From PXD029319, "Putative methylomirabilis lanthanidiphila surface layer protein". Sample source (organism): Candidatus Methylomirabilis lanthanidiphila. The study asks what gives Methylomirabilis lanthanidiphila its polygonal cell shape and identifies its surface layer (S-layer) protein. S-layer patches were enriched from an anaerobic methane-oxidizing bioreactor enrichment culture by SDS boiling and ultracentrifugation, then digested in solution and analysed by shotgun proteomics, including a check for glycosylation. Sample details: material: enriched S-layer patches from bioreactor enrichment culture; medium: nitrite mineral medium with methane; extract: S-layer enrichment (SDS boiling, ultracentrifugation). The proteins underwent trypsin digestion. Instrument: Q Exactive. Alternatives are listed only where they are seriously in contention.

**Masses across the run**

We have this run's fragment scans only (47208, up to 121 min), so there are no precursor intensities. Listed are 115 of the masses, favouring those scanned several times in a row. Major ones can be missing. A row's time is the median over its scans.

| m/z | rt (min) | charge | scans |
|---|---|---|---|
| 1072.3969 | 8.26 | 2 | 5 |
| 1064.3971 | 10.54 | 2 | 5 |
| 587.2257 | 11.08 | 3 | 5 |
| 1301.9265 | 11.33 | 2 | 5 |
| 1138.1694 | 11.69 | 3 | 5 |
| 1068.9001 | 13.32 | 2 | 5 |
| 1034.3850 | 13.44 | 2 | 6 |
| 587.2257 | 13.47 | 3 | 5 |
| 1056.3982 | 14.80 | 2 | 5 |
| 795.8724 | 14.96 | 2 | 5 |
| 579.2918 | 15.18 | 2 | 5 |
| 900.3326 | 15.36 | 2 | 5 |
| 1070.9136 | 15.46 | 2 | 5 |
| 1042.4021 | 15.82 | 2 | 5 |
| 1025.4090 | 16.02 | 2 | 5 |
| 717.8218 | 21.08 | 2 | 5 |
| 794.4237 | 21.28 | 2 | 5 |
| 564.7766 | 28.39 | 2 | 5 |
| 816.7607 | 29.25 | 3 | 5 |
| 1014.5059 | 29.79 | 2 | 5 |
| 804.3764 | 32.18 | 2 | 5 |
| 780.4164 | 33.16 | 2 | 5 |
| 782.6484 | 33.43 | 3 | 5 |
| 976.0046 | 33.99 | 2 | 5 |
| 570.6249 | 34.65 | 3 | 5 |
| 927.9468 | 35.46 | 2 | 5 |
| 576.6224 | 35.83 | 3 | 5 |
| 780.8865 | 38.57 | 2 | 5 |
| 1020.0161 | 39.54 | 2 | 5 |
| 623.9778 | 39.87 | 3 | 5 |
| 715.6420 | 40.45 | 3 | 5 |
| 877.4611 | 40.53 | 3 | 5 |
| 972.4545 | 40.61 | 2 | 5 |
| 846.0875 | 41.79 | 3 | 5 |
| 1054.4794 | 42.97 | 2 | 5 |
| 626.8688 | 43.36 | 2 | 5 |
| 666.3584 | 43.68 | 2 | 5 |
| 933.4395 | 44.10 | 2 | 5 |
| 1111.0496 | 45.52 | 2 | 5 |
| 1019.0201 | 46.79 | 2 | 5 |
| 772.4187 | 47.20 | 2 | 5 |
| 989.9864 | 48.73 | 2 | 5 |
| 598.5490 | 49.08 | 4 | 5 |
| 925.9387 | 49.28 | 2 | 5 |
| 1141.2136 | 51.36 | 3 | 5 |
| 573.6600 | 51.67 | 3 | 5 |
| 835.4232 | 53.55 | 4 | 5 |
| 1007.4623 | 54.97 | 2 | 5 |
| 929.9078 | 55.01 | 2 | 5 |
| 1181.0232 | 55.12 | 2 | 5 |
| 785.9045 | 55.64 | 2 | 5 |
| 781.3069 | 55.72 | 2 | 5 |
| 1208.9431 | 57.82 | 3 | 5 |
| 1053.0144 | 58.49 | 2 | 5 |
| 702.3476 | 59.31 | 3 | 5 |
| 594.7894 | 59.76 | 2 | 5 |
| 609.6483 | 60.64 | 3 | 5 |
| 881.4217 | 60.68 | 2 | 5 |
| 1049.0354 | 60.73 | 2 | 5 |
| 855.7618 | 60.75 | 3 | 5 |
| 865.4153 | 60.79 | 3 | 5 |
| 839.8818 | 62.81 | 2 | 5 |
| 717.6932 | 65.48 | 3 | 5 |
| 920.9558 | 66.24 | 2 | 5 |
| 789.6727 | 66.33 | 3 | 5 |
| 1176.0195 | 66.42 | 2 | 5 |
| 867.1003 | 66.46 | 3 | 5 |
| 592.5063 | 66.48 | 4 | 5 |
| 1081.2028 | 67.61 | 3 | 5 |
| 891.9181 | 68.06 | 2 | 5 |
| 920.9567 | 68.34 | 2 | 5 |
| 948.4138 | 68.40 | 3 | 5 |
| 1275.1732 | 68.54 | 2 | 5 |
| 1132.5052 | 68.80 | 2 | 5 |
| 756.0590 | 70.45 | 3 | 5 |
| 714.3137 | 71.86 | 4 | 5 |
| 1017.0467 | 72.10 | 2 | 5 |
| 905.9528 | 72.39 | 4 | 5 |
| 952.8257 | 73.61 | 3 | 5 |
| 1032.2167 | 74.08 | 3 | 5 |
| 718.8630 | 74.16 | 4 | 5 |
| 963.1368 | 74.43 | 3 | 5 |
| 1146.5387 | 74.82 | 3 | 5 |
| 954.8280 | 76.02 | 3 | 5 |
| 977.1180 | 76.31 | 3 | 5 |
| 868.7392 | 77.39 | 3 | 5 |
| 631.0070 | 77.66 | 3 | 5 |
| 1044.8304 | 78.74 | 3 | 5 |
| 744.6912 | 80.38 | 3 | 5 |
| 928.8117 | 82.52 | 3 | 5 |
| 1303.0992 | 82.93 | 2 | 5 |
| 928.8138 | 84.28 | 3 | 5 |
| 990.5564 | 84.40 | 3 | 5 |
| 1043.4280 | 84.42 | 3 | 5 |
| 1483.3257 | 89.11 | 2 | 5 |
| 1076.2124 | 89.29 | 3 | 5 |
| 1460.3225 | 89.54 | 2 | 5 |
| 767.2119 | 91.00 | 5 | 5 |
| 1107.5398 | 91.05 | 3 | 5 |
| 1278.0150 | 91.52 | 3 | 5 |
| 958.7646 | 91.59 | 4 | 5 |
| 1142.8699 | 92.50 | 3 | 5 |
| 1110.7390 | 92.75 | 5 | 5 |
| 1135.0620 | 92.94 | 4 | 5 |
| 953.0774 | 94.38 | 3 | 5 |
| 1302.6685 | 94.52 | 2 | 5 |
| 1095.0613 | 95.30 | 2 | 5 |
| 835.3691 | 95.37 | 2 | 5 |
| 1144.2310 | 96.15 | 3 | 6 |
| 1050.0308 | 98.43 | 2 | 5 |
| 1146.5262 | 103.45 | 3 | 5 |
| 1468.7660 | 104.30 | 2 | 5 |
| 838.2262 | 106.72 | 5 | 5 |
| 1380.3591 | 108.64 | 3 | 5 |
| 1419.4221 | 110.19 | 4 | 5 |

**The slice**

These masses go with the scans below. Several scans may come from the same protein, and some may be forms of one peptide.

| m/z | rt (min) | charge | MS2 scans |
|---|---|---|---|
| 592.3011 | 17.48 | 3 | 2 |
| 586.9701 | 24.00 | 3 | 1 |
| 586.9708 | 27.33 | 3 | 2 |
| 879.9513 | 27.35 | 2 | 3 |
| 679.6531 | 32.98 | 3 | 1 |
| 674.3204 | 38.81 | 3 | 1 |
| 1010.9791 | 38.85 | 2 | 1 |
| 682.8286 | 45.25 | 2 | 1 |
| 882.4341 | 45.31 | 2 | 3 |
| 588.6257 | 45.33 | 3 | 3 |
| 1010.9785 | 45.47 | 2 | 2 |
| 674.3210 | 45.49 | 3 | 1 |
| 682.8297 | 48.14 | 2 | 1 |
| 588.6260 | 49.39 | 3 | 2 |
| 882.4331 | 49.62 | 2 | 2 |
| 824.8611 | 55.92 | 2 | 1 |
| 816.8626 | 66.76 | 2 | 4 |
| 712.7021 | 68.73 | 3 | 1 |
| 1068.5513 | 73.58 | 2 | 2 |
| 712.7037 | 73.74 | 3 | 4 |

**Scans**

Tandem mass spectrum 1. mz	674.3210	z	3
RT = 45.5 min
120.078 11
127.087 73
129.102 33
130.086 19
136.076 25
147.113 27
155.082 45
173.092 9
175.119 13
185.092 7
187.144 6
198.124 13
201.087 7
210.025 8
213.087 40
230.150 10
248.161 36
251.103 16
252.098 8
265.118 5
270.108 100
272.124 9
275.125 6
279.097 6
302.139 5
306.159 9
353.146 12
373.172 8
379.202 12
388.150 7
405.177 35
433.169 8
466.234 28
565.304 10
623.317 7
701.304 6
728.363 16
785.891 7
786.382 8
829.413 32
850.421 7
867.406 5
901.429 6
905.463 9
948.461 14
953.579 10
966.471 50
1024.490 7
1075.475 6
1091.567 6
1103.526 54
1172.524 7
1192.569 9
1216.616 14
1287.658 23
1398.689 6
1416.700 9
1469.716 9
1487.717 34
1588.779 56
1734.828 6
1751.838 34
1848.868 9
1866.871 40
Interpretation: GPDYTAEALHHTYVSMTK
How sure: 99%
Source protein: Nitric-oxide reductase (MELA_02433, A0A564ZL32)
Labelled peaks:
  127.087 a2
  129.102 y1-H2O
  130.086 y1-NH3
  136.076 Y immonium
  147.113 y1
  155.082 b2
  173.092 internal TA
  185.092 internal PD-CO
  201.087 internal AE
  213.087 internal PD
  230.150 y2-H2O
  248.161 y2
  251.103 internal DY-CO
  252.098 b3-H2O
  265.118 internal YT
  270.108 b3
  272.124 internal AEA
  275.125 internal HH
  279.097 internal DY
  373.172 internal TAEA
  379.202 y3
  405.177 a4
  433.169 b4
  466.234 y4
  565.304 y5
  728.363 y6
  785.891 y14-H2O(2+)
  786.382 y14-NH3(2+)
  829.413 y7
  948.461 y8-H2O
  966.471 y8
  1103.526 y9
  1216.616 y10
  1287.658 y11
  1398.689 y12-H2O
  1416.700 y12
  1469.716 y13-H2O
  1588.779 y14
  1734.828 y15-NH3
  1751.838 y15
  1848.868 y16-H2O
  1866.871 y16

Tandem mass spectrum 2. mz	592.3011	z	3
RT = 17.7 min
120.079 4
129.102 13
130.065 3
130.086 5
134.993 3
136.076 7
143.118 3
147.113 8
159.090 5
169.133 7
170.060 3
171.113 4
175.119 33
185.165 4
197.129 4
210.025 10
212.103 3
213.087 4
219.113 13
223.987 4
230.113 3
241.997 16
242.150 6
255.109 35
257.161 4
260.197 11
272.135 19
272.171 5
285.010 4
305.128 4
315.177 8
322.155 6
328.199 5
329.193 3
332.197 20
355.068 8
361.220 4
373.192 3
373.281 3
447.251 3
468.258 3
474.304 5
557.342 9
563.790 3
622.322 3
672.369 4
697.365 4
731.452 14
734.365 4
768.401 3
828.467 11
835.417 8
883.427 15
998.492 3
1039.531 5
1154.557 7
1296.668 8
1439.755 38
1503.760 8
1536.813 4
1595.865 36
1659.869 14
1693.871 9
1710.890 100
Interpretation: DRPVTQADRDM[Oxidation]ISVR
How sure: 99%
Source protein: Nitric-oxide reductase (MELA_02433, A0A564ZL32)
Labelled peaks:
  175.119 y1
  255.109 b2-NH3
  257.161 y2-NH3
  272.135 b2
  361.220 y3
  468.258 b4
  474.304 y4
  557.342 y5-CH4SO
  672.369 y6-CH4SO
  697.365 b6
  768.401 b7
  828.467 y7-CH4SO
  883.427 b8
  1039.531 b9
  1154.557 b10
  1439.755 y13-CH4SO
  1503.760 y13
  1595.865 y14-CH4SO
  1659.869 y14

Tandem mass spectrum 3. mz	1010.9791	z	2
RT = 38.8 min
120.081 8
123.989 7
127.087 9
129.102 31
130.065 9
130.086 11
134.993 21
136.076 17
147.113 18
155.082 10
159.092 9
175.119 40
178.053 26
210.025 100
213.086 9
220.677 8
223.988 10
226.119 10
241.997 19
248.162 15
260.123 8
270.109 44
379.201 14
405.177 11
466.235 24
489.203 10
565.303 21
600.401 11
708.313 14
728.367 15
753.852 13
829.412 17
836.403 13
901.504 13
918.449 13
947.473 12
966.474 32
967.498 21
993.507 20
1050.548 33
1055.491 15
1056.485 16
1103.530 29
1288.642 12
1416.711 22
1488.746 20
The same neutral mass as scan 1, in a different charge state, but 7 min earlier. Recurring here: scan 1's y3, y4, y5, y6, y7, y8, y9 and y12.
Interpretation: GPDYTAEALHHTYVSMTK
How sure: 99%
Source protein: Nitric-oxide reductase (MELA_02433, A0A564ZL32)
Labelled peaks:
  127.087 a2
  129.102 y1-H2O
  130.086 y1-NH3
  136.076 Y immonium
  147.113 y1
  155.082 b2
  248.162 y2
  270.109 b3
  379.201 y3
  466.235 y4
  565.303 y5
  728.367 y6
  829.412 y7
  966.474 y8
  1055.491 b10
  1103.530 y9
  1416.711 y12

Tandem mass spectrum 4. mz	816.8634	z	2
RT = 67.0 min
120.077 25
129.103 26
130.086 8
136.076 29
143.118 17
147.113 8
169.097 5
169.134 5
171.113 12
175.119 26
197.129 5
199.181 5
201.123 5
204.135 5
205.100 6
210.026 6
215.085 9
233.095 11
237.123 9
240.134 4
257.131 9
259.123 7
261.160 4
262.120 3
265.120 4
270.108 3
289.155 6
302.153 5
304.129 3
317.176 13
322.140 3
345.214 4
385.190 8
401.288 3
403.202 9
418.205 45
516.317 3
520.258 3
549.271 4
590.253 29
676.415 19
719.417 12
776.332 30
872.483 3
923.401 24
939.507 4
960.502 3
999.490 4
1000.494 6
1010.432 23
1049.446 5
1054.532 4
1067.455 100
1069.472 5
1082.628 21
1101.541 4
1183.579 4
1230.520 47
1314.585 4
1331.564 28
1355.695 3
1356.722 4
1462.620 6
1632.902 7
Interpretation: GLMTYGSFWGDGGER
How sure: 99%
Source protein: Nitric-oxide reductase (MELA_02433, A0A564ZL32)
Labelled peaks:
  136.076 Y immonium
  143.118 a2
  171.113 b2
  175.119 y1
  205.100 internal MT-CO
  215.085 internal MT-H2O
  233.095 internal MT
  237.123 internal TY-CO
  265.120 internal TY
  302.153 b3
  304.129 internal TYG-H2O
  322.140 internal TYG
  385.190 b4-H2O
  403.202 b4
  418.205 y4
  590.253 y6
  776.332 y7
  923.401 y8
  1010.432 y9
  1049.446 y10-H2O
  1067.455 y10
  1230.520 y11
  1331.564 y12

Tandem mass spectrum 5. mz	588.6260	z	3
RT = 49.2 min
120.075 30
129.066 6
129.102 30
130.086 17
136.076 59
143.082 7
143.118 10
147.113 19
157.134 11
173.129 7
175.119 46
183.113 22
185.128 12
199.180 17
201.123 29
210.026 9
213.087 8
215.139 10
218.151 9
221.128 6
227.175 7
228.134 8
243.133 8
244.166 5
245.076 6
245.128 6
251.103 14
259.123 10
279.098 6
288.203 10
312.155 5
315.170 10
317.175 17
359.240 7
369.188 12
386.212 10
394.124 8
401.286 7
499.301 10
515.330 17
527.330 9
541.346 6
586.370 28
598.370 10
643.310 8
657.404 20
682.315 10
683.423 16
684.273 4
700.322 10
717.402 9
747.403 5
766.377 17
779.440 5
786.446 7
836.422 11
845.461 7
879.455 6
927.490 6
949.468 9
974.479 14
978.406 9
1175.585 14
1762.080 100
Interpretation: EIREN[Deamidated]GYDEAANLIR
How sure: 95%
Source protein: Nitric-oxide reductase (MELA_02433, A0A564ZL32)
Labelled peaks:
  136.076 Y immonium
  175.119 y1
  215.139 a2
  243.133 b2
  288.203 y2
  401.286 y3
  515.330 y4
  586.370 y5
  643.310 b5
  657.404 y6
  682.315 b6-H2O
  700.322 b6
  786.446 y7
  978.406 b8

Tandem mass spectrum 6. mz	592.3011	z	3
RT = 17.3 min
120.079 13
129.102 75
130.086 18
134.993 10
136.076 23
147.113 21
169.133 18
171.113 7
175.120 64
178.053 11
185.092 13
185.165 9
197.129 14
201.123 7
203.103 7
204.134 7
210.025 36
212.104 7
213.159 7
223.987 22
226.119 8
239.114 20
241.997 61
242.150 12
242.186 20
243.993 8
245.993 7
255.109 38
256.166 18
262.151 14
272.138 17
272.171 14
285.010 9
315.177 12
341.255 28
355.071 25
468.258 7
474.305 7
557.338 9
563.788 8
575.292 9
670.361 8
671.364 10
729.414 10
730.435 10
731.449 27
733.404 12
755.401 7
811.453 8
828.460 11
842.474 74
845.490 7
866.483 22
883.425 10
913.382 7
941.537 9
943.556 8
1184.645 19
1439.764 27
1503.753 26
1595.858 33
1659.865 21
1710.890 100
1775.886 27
The same precursor as scan 2 and at about the same time. Shared peaks include scan 2's b2, b4, b8, y1, y4, y13 and y14.
Interpretation: DRPVTQADRDM[Oxidation]ISVR
How sure: 90%
Source protein: Nitric-oxide reductase (MELA_02433, A0A564ZL32)
Labelled peaks:
  175.120 y1
  226.119 b4-NH3(2+)
  255.109 b2-NH3
  272.138 b2
  468.258 b4
  474.305 y4
  557.338 y5-CH4SO
  883.425 b8
  1439.764 y13-CH4SO
  1503.753 y13
  1595.858 y14-CH4SO
  1659.865 y14

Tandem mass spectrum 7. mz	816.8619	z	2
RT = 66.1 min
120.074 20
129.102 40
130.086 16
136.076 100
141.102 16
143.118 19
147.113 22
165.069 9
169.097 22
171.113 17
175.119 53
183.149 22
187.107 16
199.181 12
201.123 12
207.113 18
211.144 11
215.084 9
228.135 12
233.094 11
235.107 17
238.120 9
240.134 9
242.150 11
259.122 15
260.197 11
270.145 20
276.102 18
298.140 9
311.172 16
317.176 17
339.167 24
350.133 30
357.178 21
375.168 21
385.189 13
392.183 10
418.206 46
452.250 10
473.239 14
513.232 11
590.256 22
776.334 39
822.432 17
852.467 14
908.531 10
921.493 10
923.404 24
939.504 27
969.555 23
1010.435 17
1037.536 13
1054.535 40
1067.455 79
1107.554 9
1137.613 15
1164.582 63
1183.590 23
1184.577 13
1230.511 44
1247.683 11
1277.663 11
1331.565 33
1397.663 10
The same precursor as scan 4. The peaks in common include that scan's y4, y6, y7, y8, y9, y10, y11 and y12.
Interpretation: GLMTYGSFWGDGGER
How sure: 99%
Source protein: Nitric-oxide reductase (MELA_02433, A0A564ZL32)
Labelled peaks:
  136.076 Y immonium
  143.118 a2
  171.113 b2
  175.119 y1
  385.189 b4-H2O
  418.206 y4
  590.256 y6
  776.334 y7
  923.404 y8
  1010.435 y9
  1067.455 y10
  1230.511 y11
  1331.565 y12

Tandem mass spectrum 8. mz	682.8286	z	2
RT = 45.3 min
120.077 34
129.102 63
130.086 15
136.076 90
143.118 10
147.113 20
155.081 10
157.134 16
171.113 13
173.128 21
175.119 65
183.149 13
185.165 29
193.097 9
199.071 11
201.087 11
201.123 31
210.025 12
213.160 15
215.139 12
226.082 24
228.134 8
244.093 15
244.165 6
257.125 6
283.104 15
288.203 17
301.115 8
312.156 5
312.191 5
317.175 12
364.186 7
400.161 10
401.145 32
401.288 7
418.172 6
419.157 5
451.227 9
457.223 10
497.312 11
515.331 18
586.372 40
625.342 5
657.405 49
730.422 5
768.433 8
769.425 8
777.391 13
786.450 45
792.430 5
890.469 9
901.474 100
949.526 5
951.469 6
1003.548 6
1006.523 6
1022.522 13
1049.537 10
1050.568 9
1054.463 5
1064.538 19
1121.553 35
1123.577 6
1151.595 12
Against scan 5, the neutral mass is about 399.21 Da lighter. The peaks in common include that scan's y1, y2, y3, y4, y5, y6 and y7. Shifted by that mass: scan 5's b5 to 244.093 (b2 here), b6 to 301.115 (b3 here).
Interpretation: ENGYDEAANLIR
How sure: 99%
Source protein: Nitric-oxide reductase (MELA_02433, A0A564ZL32)
Labelled peaks:
  136.076 Y immonium
  175.119 y1
  201.087 internal EA
  226.082 b2-H2O
  228.134 internal NL
  244.093 b2
  257.125 internal AAN
  283.104 b3-H2O
  288.203 y2
  301.115 b3
  401.288 y3
  515.331 y4
  586.372 y5
  657.405 y6
  768.433 y7-H2O
  769.425 y7-NH3
  786.450 y7
  901.474 y8
  1064.538 y9
  1121.553 y10

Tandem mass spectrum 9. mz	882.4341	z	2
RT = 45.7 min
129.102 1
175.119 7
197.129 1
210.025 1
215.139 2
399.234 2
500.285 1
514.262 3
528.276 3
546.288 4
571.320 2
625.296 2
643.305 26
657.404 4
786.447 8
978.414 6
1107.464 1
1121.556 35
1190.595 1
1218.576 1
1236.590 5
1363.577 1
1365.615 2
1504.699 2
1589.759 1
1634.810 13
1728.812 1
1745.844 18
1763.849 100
Same neutral mass as scan 5, at another charge, but 4 min earlier. Shared peaks include that scan's b5, b8, y1, y6 and y7.
Interpretation: EIREN[Deamidated]GYDEAANLIR
How sure: 99%
Source protein: Nitric-oxide reductase (MELA_02433, A0A564ZL32)
Labelled peaks:
  175.119 y1
  215.139 a2
  399.234 b3
  500.285 a4
  514.262 internal IREN[Deamidated]
  528.276 b4
  625.296 b5-H2O
  643.305 b5
  657.404 y6
  786.447 y7
  978.414 b8
  1107.464 b9
  1121.556 y10
  1218.576 y11-H2O
  1236.590 y11
  1363.577 b12
  1365.615 y12
  1504.699 y13-NH3
  1589.759 b14
  1634.810 y14
  1763.849 p

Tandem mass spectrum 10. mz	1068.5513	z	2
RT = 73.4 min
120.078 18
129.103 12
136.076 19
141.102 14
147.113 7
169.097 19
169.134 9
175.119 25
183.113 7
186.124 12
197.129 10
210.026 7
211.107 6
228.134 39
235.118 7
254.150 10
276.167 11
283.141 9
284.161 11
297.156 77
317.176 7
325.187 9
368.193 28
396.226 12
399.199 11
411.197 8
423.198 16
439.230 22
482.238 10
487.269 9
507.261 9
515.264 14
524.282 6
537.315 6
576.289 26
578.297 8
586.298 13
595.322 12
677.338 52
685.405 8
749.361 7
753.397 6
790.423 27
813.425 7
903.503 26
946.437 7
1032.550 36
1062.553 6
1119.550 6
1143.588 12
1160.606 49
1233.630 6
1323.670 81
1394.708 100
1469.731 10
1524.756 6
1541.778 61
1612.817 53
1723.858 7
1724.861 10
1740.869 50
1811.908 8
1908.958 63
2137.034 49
Interpretation: INPAQAFAYQELITHYTR
How sure: 99%
Source protein: Nitric-oxide reductase (MELA_02433, A0A564ZL32)
Labelled peaks:
  136.076 Y immonium
  141.102 internal PA-CO
  169.097 internal PA
  175.119 y1
  211.107 b2-NH3
  228.134 b2
  276.167 y2
  283.141 internal NPA
  297.156 internal PAQ
  325.187 b3
  368.193 internal PAQA
  396.226 b4
  411.197 internal NPAQ
  439.230 y3
  507.261 b5-NH3
  515.264 internal ITHY
  524.282 b5
  576.289 y4
  578.297 b6-NH3
  586.298 internal PAQAFA
  595.322 b6
  677.338 y5
  790.423 y6
  813.425 b8
  903.503 y7
  1032.550 y8
  1143.588 y9-NH3
  1160.606 y9
  1323.670 y10
  1394.708 y11
  1524.756 y12-NH3
  1541.778 y12
  1612.817 y13
  1723.858 y14-NH3
  1724.861 y14-NH3 iso1
  1740.869 y14
  1811.908 y15
  1908.958 y16

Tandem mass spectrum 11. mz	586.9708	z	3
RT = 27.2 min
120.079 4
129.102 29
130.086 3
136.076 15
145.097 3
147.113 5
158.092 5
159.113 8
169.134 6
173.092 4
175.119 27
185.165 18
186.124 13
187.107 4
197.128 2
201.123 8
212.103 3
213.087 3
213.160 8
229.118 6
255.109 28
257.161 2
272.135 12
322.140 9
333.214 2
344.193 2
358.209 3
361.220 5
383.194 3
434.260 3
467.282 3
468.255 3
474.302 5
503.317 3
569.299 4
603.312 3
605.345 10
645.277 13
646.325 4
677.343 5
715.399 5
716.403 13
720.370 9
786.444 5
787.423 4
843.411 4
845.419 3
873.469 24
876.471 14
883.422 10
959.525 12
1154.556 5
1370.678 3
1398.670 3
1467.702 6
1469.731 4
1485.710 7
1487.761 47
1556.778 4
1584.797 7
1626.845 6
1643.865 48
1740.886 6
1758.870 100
Relative to scan 2, the neutral mass is about 15.99 Da lighter. Recurring here: that scan's b2, b4, b8, b10, y1, y3 and y4. Shifted by that mass: that scan's y13 to 1487.761, y14 to 1643.865.
Interpretation: DRPVTQADRDMISVR
How sure: 99%
Source protein: Nitric-oxide reductase (MELA_02433, A0A564ZL32)
Labelled peaks:
  158.092 y1-NH3
  159.113 internal SV-CO
  169.134 internal PV-CO
  175.119 y1
  187.107 internal SV
  197.128 internal PV
  201.123 internal VT
  255.109 b2-NH3
  257.161 y2-NH3
  272.135 b2
  344.193 y3-NH3
  361.220 y3
  468.255 b4
  474.302 y4
  569.299 b5
  605.345 y5
  646.325 y11(2+)
  720.370 y6
  876.471 y7
  883.422 b8
  1154.556 b10
  1370.678 a12
  1398.670 b12
  1467.702 b13-H2O
  1485.710 b13
  1487.761 y13
  1626.845 y14-NH3
  1643.865 y14

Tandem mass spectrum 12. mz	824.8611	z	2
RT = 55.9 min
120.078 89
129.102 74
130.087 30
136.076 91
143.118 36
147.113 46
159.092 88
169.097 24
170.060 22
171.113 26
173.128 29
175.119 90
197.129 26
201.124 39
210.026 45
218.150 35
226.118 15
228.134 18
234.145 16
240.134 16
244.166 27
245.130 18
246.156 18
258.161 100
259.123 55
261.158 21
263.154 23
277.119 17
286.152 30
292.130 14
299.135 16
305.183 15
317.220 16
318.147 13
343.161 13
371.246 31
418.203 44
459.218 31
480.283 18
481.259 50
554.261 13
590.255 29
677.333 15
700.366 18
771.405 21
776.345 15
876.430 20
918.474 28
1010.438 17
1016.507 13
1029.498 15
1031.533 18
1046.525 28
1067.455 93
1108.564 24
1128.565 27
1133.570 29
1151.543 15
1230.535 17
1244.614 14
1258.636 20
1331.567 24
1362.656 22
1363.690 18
Relative to scan 4, the neutral mass is about 16.00 Da heavier. Recurring here: scan 4's y1, y4, y6, y7, y9, y10, y11 and y12. Shifted by that mass: scan 4's b3 to 318.147.
Interpretation: GLM[Oxidation]TYGSFWGDGGER
How sure: 99%
Source protein: Nitric-oxide reductase (MELA_02433, A0A564ZL32)
Labelled peaks:
  120.078 F immonium
  136.076 Y immonium
  143.118 a2
  159.092 W immonium
  171.113 b2
  175.119 y1
  286.152 y2-H2O
  292.130 internal GSF
  318.147 b3
  418.203 y4
  590.255 y6
  776.345 y7
  1010.438 y9
  1067.455 y10
  1230.535 y11
  1331.567 y12

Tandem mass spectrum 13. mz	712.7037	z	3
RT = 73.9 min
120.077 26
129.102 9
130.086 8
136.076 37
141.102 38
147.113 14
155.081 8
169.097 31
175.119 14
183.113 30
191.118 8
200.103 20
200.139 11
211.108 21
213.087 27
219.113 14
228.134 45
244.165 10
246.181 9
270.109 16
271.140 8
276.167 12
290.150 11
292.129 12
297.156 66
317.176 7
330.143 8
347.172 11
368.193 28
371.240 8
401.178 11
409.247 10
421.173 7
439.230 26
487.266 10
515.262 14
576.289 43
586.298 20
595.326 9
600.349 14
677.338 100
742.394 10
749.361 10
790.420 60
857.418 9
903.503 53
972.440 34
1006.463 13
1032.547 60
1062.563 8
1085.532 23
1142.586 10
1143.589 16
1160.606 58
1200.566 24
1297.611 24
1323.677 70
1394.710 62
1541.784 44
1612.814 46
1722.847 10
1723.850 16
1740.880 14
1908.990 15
The same neutral mass as scan 10, in a different charge state. Shared peaks include scan 10's y7, y8, y9, y10, y11, y12, y13 and y14.
Interpretation: INPAQAFAYQELITHYTR
How sure: 99%
Source protein: Nitric-oxide reductase (MELA_02433, A0A564ZL32)
Labelled peaks:
  136.076 Y immonium
  141.102 internal PA-CO
  169.097 internal PA
  175.119 y1
  191.118 internal AF-CO
  200.103 internal AQ
  200.139 a2
  211.108 b2-NH3
  219.113 internal AF
  228.134 b2
  271.140 internal AQA
  276.167 y2
  290.150 internal AFA
  292.129 internal YQ
  297.156 internal PAQ
  347.172 internal QAF
  368.193 internal PAQA
  421.173 internal YQE
  439.230 y3
  515.262 internal ITHY
  576.289 y4
  586.298 internal PAQAFA
  595.326 b6
  677.338 y5
  742.394 b7
  790.420 y6
  903.503 y7
  1032.547 y8
  1142.586 y9-H2O
  1143.589 y9-NH3
  1160.606 y9
  1323.677 y10
  1394.710 y11
  1541.784 y12
  1612.814 y13
  1722.847 y14-H2O
  1723.850 y14-NH3
  1740.880 y14

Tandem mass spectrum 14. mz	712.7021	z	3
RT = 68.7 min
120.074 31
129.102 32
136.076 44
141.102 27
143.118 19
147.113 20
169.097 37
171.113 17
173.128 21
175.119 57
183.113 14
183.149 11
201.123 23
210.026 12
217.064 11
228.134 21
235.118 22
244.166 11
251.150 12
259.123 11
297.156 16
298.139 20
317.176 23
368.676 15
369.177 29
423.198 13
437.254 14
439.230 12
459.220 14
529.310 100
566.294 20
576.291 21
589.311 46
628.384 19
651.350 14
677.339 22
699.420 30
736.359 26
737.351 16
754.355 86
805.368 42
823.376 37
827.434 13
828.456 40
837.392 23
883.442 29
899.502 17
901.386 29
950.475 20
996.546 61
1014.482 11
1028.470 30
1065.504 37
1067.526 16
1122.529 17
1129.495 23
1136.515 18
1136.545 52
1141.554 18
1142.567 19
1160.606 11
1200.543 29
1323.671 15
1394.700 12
The same neutral mass as scan 10, in a different charge state, but 5 min earlier. Recurring here: scan 10's b2, y1, y3, y4, y5, y9, y10 and y11.
Interpretation: INPAQAFAYQELITHYTR
How sure: 90%
Source protein: Nitric-oxide reductase (MELA_02433, A0A564ZL32)
Labelled peaks:
  136.076 Y immonium
  175.119 y1
  228.134 b2
  439.230 y3
  576.291 y4
  677.339 y5
  1160.606 y9
  1323.671 y10
  1394.700 y11
Probable co-eluting peptide: HPSGPLM[Oxidation]SIADLM[Oxidation]GMEYVR (3+), giving b2 235.118, y3 437.254, y4 566.294, b6 589.311, y6 754.355, b8 823.376, y7 901.386, y8 1014.482, b11 1122.529, y9 1129.495, y10 1200.543

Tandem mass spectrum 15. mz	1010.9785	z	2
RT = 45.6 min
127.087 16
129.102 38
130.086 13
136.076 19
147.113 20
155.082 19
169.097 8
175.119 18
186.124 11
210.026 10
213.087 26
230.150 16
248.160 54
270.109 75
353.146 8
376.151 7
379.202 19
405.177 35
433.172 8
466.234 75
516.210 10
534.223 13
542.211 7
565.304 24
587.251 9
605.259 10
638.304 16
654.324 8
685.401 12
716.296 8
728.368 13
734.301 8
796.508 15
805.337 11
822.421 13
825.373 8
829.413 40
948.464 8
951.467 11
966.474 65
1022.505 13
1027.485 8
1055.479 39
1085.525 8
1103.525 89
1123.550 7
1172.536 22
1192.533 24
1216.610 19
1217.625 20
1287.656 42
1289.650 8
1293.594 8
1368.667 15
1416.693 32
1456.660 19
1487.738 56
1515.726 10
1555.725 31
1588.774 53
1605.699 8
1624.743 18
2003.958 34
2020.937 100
The same precursor as scan 3, but 7 min later. Recurring here: that scan's y3, y4, y5, y6, y7, y8, y9 and y12.
Interpretation: GPDYTAEALHHTYVSMTK
How sure: 99%
Source protein: Nitric-oxide reductase (MELA_02433, A0A564ZL32)
Labelled peaks:
  127.087 a2
  129.102 y1-H2O
  130.086 y1-NH3
  136.076 Y immonium
  147.113 y1
  155.082 b2
  213.087 internal PD
  230.150 y2-H2O
  248.160 y2
  270.109 b3
  376.151 internal PDY
  379.202 y3
  405.177 a4
  433.172 b4
  466.234 y4
  516.210 b5-H2O
  534.223 b5
  565.304 y5
  587.251 b6-H2O
  605.259 b6
  716.296 b7-H2O
  728.368 y6
  734.301 b7
  805.337 b8
  829.413 y7
  948.464 y8-H2O
  966.474 y8
  1027.485 a10
  1055.479 b10
  1085.525 y9-H2O
  1103.525 y9
  1192.533 b11
  1216.610 y10
  1287.656 y11
  1293.594 b12
  1416.693 y12
  1456.660 b13
  1487.738 y13
  1555.725 b14
  1588.774 y14
  1624.743 b15-H2O
  2020.937 p
Probable co-eluting peptide: TKGGYFPVPPQDSVQDMR (2+), giving y1 175.119, b6 654.324, y10 1172.536, y12 1368.667, y13 1515.726

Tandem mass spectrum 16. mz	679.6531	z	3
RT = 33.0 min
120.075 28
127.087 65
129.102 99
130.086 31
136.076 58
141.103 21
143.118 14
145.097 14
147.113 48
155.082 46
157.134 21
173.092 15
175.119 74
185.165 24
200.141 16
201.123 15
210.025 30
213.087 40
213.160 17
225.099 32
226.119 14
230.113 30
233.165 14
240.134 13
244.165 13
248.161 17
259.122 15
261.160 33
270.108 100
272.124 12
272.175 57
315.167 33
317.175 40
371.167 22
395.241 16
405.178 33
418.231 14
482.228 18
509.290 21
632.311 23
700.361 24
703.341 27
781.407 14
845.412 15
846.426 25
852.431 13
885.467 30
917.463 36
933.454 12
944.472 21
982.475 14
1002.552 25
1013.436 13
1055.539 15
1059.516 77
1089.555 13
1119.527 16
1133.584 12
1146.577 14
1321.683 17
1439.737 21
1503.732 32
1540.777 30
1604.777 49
Relative to scan 3, the neutral mass is about 15.99 Da heavier. The peaks in common include that scan's b2, b3, y1 and y2. Moved by the same mass: that scan's y4 to 482.228, y7 to 845.412, y8 to 982.475, y9 to 1119.527.
Interpretation: GPDYTAEALHHTYVSM[Oxidation]TK
How sure: 99%
Source protein: Nitric-oxide reductase (MELA_02433, A0A564ZL32)
Labelled peaks:
  127.087 a2
  129.102 y1-H2O
  130.086 y1-NH3
  136.076 Y immonium
  147.113 y1
  155.082 b2
  248.161 y2
  270.108 b3
  272.124 internal AEA
  418.231 y4-CH4SO
  482.228 y4
  781.407 y7-CH4SO
  845.412 y7
  982.475 y8
  1119.527 y9
  1439.737 y13-CH4SO
  1503.732 y13
  1540.777 y14-CH4SO
  1604.777 y14

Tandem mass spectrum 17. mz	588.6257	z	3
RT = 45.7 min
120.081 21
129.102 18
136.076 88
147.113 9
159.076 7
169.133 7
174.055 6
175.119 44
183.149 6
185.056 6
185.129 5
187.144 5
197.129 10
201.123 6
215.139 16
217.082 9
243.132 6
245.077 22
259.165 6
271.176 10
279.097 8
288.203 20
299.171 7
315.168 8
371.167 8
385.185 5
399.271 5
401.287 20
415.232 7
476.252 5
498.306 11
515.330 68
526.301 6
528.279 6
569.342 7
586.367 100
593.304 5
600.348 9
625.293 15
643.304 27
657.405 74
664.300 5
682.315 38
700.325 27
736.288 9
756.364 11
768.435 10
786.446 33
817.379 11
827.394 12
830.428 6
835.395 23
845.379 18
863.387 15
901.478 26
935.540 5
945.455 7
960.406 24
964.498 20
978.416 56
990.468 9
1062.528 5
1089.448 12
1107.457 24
The same precursor as scan 5, but 4 min earlier. Shared peaks include that scan's b8, y1, y2, y3, y4, y5, y6 and y7.
Interpretation: EIREN[Deamidated]GYDEAANLIR
How sure: 99%
Source protein: Nitric-oxide reductase (MELA_02433, A0A564ZL32)
Labelled peaks:
  136.076 Y immonium
  175.119 y1
  215.139 a2
  217.082 internal EN[Deamidated]-CO
  243.132 b2
  245.077 internal EN[Deamidated]
  271.176 y2-NH3
  279.097 internal YD
  288.203 y2
  299.171 internal ANL
  401.287 y3
  498.306 y4-NH3
  515.330 y4
  528.279 b4
  569.342 y5-NH3
  586.367 y5
  625.293 b5-H2O
  643.304 b5
  657.405 y6
  682.315 b6-H2O
  700.325 b6
  768.435 y7-H2O
  786.446 y7
  835.395 a7
  845.379 b7-H2O
  863.387 b7
  901.478 y8
  960.406 b8-H2O
  978.416 b8
  1089.448 b9-H2O
  1107.457 b9

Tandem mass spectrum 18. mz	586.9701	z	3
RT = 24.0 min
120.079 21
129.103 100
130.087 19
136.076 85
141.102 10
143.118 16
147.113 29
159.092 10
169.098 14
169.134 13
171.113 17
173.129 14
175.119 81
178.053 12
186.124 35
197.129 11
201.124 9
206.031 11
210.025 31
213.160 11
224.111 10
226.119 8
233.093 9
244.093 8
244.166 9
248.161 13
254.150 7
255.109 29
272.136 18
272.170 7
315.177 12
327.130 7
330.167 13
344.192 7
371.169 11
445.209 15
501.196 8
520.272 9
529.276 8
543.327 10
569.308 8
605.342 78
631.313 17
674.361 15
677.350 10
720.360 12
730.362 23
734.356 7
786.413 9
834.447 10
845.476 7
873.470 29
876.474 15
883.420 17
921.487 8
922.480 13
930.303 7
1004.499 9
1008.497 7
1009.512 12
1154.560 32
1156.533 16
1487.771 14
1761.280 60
Same precursor as scan 11, but 3 min earlier. The peaks in common include scan 11's b5, b8, b10, y1, y5, y6, y7 and y13.
Interpretation: DRPVTQADRDMISVR
How sure: 90%
Source protein: Nitric-oxide reductase (MELA_02433, A0A564ZL32)
Labelled peaks:
  175.119 y1
  226.119 b4-NH3(2+)
  255.109 b2-NH3
  272.136 b2
  344.192 y3-NH3
  520.272 b9(2+)
  569.308 b5
  605.342 y5
  720.360 y6
  734.356 b13-H2O(2+)
  876.474 y7
  883.420 b8
  1154.560 b10
  1487.771 y13

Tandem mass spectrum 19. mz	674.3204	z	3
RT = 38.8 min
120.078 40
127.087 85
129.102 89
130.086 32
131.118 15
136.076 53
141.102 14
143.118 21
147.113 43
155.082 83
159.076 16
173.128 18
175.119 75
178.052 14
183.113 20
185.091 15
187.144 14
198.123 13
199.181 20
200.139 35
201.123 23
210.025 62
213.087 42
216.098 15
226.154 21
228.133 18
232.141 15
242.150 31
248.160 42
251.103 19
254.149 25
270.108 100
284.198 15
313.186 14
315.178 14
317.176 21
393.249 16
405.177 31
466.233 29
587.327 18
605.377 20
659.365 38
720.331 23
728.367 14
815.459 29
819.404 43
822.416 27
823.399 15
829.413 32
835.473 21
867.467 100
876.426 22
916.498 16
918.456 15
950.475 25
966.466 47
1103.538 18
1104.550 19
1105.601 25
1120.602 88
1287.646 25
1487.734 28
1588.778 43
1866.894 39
Same precursor as scan 1, but 7 min earlier. Shared peaks include that scan's y2, y4, y6, y7, y8, y9, y11 and y14.
Interpretation: GPDYTAEALHHTYVSMTK
How sure: 99%
Source protein: Nitric-oxide reductase (MELA_02433, A0A564ZL32)
Labelled peaks:
  127.087 a2
  129.102 y1-H2O
  130.086 y1-NH3
  136.076 Y immonium
  147.113 y1
  155.082 b2
  248.160 y2
  270.108 b3
  466.233 y4
  728.367 y6
  829.413 y7
  876.426 y15(2+)
  966.466 y8
  1103.538 y9
  1104.550 y9 iso1
  1287.646 y11
  1487.734 y13
  1588.778 y14

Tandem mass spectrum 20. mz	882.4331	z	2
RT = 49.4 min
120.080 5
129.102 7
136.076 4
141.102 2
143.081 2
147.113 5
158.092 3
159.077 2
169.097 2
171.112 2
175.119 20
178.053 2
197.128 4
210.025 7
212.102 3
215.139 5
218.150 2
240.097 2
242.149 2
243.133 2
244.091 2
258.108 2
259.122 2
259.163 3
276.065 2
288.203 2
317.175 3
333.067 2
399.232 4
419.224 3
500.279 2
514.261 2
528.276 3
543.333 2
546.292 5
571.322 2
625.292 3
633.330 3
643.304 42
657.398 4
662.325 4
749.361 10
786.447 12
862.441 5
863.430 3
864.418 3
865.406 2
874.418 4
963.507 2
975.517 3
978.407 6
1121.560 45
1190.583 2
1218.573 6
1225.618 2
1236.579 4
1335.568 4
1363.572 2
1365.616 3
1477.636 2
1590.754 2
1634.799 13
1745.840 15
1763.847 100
Same precursor as scan 9, but 4 min later. Shared peaks include scan 9's b12, y1, y6, y7, y10, y11, y12 and y14.
Interpretation: EIREN[Deamidated]GYDEAANLIR
How sure: 99%
Source protein: Nitric-oxide reductase (MELA_02433, A0A564ZL32)
Labelled peaks:
  136.076 Y immonium
  143.081 internal AA
  158.092 y1-NH3
  175.119 y1
  215.139 a2
  243.133 b2
  288.203 y2
  399.232 b3
  500.279 a4
  514.261 internal IREN[Deamidated]
  528.276 b4
  625.292 b5-H2O
  643.304 b5
  657.398 y6
  786.447 y7
  978.407 b8
  1121.560 y10
  1218.573 y11-H2O
  1236.579 y11
  1335.568 a12
  1363.572 b12
  1365.616 y12
  1634.799 y14
  1763.847 p

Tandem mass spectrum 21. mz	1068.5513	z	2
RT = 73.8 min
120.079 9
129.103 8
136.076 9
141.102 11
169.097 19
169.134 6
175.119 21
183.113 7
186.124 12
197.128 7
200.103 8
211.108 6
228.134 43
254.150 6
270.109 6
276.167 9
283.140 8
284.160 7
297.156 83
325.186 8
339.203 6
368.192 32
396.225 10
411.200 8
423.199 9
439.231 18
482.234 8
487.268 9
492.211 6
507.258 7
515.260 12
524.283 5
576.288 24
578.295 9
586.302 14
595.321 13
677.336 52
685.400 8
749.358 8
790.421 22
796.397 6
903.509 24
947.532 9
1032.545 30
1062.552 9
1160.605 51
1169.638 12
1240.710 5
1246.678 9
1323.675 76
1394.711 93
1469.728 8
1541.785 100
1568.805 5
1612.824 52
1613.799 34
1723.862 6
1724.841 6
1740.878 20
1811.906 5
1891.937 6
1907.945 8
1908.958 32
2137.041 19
The same precursor as scan 10 and at about the same time. Shared peaks include that scan's y9, y10, y11, y12, y13, y14, y15 and y16.
Interpretation: INPAQAFAYQELITHYTR
How sure: 99%
Source protein: Nitric-oxide reductase (MELA_02433, A0A564ZL32)
Labelled peaks:
  120.079 F immonium
  136.076 Y immonium
  141.102 internal PA-CO
  169.097 internal PA
  175.119 y1
  200.103 internal AQ
  211.108 b2-NH3
  228.134 b2
  276.167 y2
  283.140 internal NPA
  297.156 internal PAQ
  325.186 b3
  368.192 internal PAQA
  396.225 b4
  411.200 internal NPAQ
  439.231 y3
  492.211 internal AYQE
  507.258 b5-NH3
  515.260 internal ITHY
  524.283 b5
  576.288 y4
  578.295 b6-NH3
  586.302 internal PAQAFA
  595.321 b6
  677.336 y5
  790.421 y6
  796.397 b8-NH3
  903.509 y7
  1032.545 y8
  1160.605 y9
  1323.675 y10
  1394.711 y11
  1541.785 y12
  1612.824 y13
  1723.862 y14-NH3
  1740.878 y14
  1811.906 y15
  1891.937 y16-NH3
  1908.958 y16

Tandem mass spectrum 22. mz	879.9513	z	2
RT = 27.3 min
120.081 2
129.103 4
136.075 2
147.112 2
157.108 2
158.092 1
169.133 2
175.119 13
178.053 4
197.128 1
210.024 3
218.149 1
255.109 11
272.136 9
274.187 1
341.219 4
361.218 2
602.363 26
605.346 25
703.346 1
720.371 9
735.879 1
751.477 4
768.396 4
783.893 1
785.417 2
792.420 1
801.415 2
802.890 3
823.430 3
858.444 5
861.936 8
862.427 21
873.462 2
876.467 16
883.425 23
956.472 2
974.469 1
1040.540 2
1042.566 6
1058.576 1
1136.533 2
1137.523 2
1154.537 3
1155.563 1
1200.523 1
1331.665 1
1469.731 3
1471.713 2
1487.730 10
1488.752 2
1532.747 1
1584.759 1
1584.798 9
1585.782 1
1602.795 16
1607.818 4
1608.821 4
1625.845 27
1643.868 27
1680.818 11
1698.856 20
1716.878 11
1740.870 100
Same neutral mass as scan 18, at another charge, but 3 min later. Shared peaks include that scan's b2, b8, b10, y1, y5, y6 and y7.
Interpretation: DRPVTQADRDMISVR
How sure: 99%
Source protein: Nitric-oxide reductase (MELA_02433, A0A564ZL32)
Labelled peaks:
  157.108 y1-H2O
  158.092 y1-NH3
  169.133 internal PV-CO
  175.119 y1
  197.128 internal PV
  255.109 b2-NH3
  272.136 b2
  274.187 y2
  361.218 y3
  605.346 y5
  703.346 y6-NH3
  720.371 y6
  735.879 y13-NH3(2+)
  768.396 b7
  783.893 b14-H2O(2+)
  858.444 y7-H2O
  876.467 y7
  883.425 b8
  974.469 y8-NH3
  1136.533 b10-H2O
  1137.523 b10-NH3
  1154.537 b10
  1469.731 y13-H2O
  1584.798 b14
  1625.845 y14-H2O
  1643.868 y14

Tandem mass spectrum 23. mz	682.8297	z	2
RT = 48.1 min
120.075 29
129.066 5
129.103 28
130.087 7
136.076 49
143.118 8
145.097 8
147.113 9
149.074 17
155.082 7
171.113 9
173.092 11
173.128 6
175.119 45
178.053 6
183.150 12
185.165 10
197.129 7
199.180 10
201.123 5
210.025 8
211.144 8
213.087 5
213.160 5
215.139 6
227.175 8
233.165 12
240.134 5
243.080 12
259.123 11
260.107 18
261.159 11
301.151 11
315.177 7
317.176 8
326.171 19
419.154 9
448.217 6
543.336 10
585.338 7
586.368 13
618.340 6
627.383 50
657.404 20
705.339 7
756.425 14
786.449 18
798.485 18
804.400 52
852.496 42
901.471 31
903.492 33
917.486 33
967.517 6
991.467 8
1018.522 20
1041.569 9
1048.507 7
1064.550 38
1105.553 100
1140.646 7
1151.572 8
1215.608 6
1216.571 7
Same precursor as scan 8, but 3 min later. Shared peaks include scan 8's y1, y5, y6, y7 and y8.
Interpretation: ENGYDEAANLIR
How sure: 99%
Source protein: Nitric-oxide reductase (MELA_02433, A0A564ZL32)
Labelled peaks:
  136.076 Y immonium
  175.119 y1
  586.368 y5
  657.404 y6
  786.449 y7
  901.471 y8

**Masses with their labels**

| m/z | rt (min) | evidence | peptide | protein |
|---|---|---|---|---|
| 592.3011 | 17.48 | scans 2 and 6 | DRPVTQADRDM[Oxidation]ISVR | Nitric-oxide reductase (A0A564ZL32) |
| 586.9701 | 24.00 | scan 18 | DRPVTQADRDMISVR | Nitric-oxide reductase (A0A564ZL32) |
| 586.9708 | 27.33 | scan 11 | DRPVTQADRDMISVR | Nitric-oxide reductase (A0A564ZL32) |
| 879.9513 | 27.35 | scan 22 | DRPVTQADRDMISVR | Nitric-oxide reductase (A0A564ZL32) |
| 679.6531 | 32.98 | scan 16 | GPDYTAEALHHTYVSM[Oxidation]TK | Nitric-oxide reductase (A0A564ZL32) |
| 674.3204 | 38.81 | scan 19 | GPDYTAEALHHTYVSMTK | Nitric-oxide reductase (A0A564ZL32) |
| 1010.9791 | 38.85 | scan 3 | GPDYTAEALHHTYVSMTK | Nitric-oxide reductase (A0A564ZL32) |
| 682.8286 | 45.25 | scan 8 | ENGYDEAANLIR | Nitric-oxide reductase (A0A564ZL32) |
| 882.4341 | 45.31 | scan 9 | EIREN[Deamidated]GYDEAANLIR | Nitric-oxide reductase (A0A564ZL32) |
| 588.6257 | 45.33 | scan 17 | EIREN[Deamidated]GYDEAANLIR | Nitric-oxide reductase (A0A564ZL32) |
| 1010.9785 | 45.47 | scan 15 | GPDYTAEALHHTYVSMTK | Nitric-oxide reductase (A0A564ZL32) |
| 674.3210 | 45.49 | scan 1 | GPDYTAEALHHTYVSMTK | Nitric-oxide reductase (A0A564ZL32) |
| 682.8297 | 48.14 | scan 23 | ENGYDEAANLIR | Nitric-oxide reductase (A0A564ZL32) |
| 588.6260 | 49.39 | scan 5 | EIREN[Deamidated]GYDEAANLIR | Nitric-oxide reductase (A0A564ZL32) |
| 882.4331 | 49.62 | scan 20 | EIREN[Deamidated]GYDEAANLIR | Nitric-oxide reductase (A0A564ZL32) |
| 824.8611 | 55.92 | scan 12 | GLM[Oxidation]TYGSFWGDGGER | Nitric-oxide reductase (A0A564ZL32) |
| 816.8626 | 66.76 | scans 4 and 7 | GLMTYGSFWGDGGER | Nitric-oxide reductase (A0A564ZL32) |
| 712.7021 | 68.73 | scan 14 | INPAQAFAYQELITHYTR | Nitric-oxide reductase (A0A564ZL32) |
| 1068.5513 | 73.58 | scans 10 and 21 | INPAQAFAYQELITHYTR | Nitric-oxide reductase (A0A564ZL32) |
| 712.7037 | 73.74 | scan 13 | INPAQAFAYQELITHYTR | Nitric-oxide reductase (A0A564ZL32) |

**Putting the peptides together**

- Scans 1, 2, 3, 4, 5, 6, 7, 8, 9, 10, 11, 12, 13, 14, 15, 16, 17, 18, 19, 20, 21, 22 and 23: 6 peptides of Nitric-oxide reductase (MELA_02433, A0A564ZL32). These scans cover residues 85-117, 126-140 and 144-176 of its 809 residues.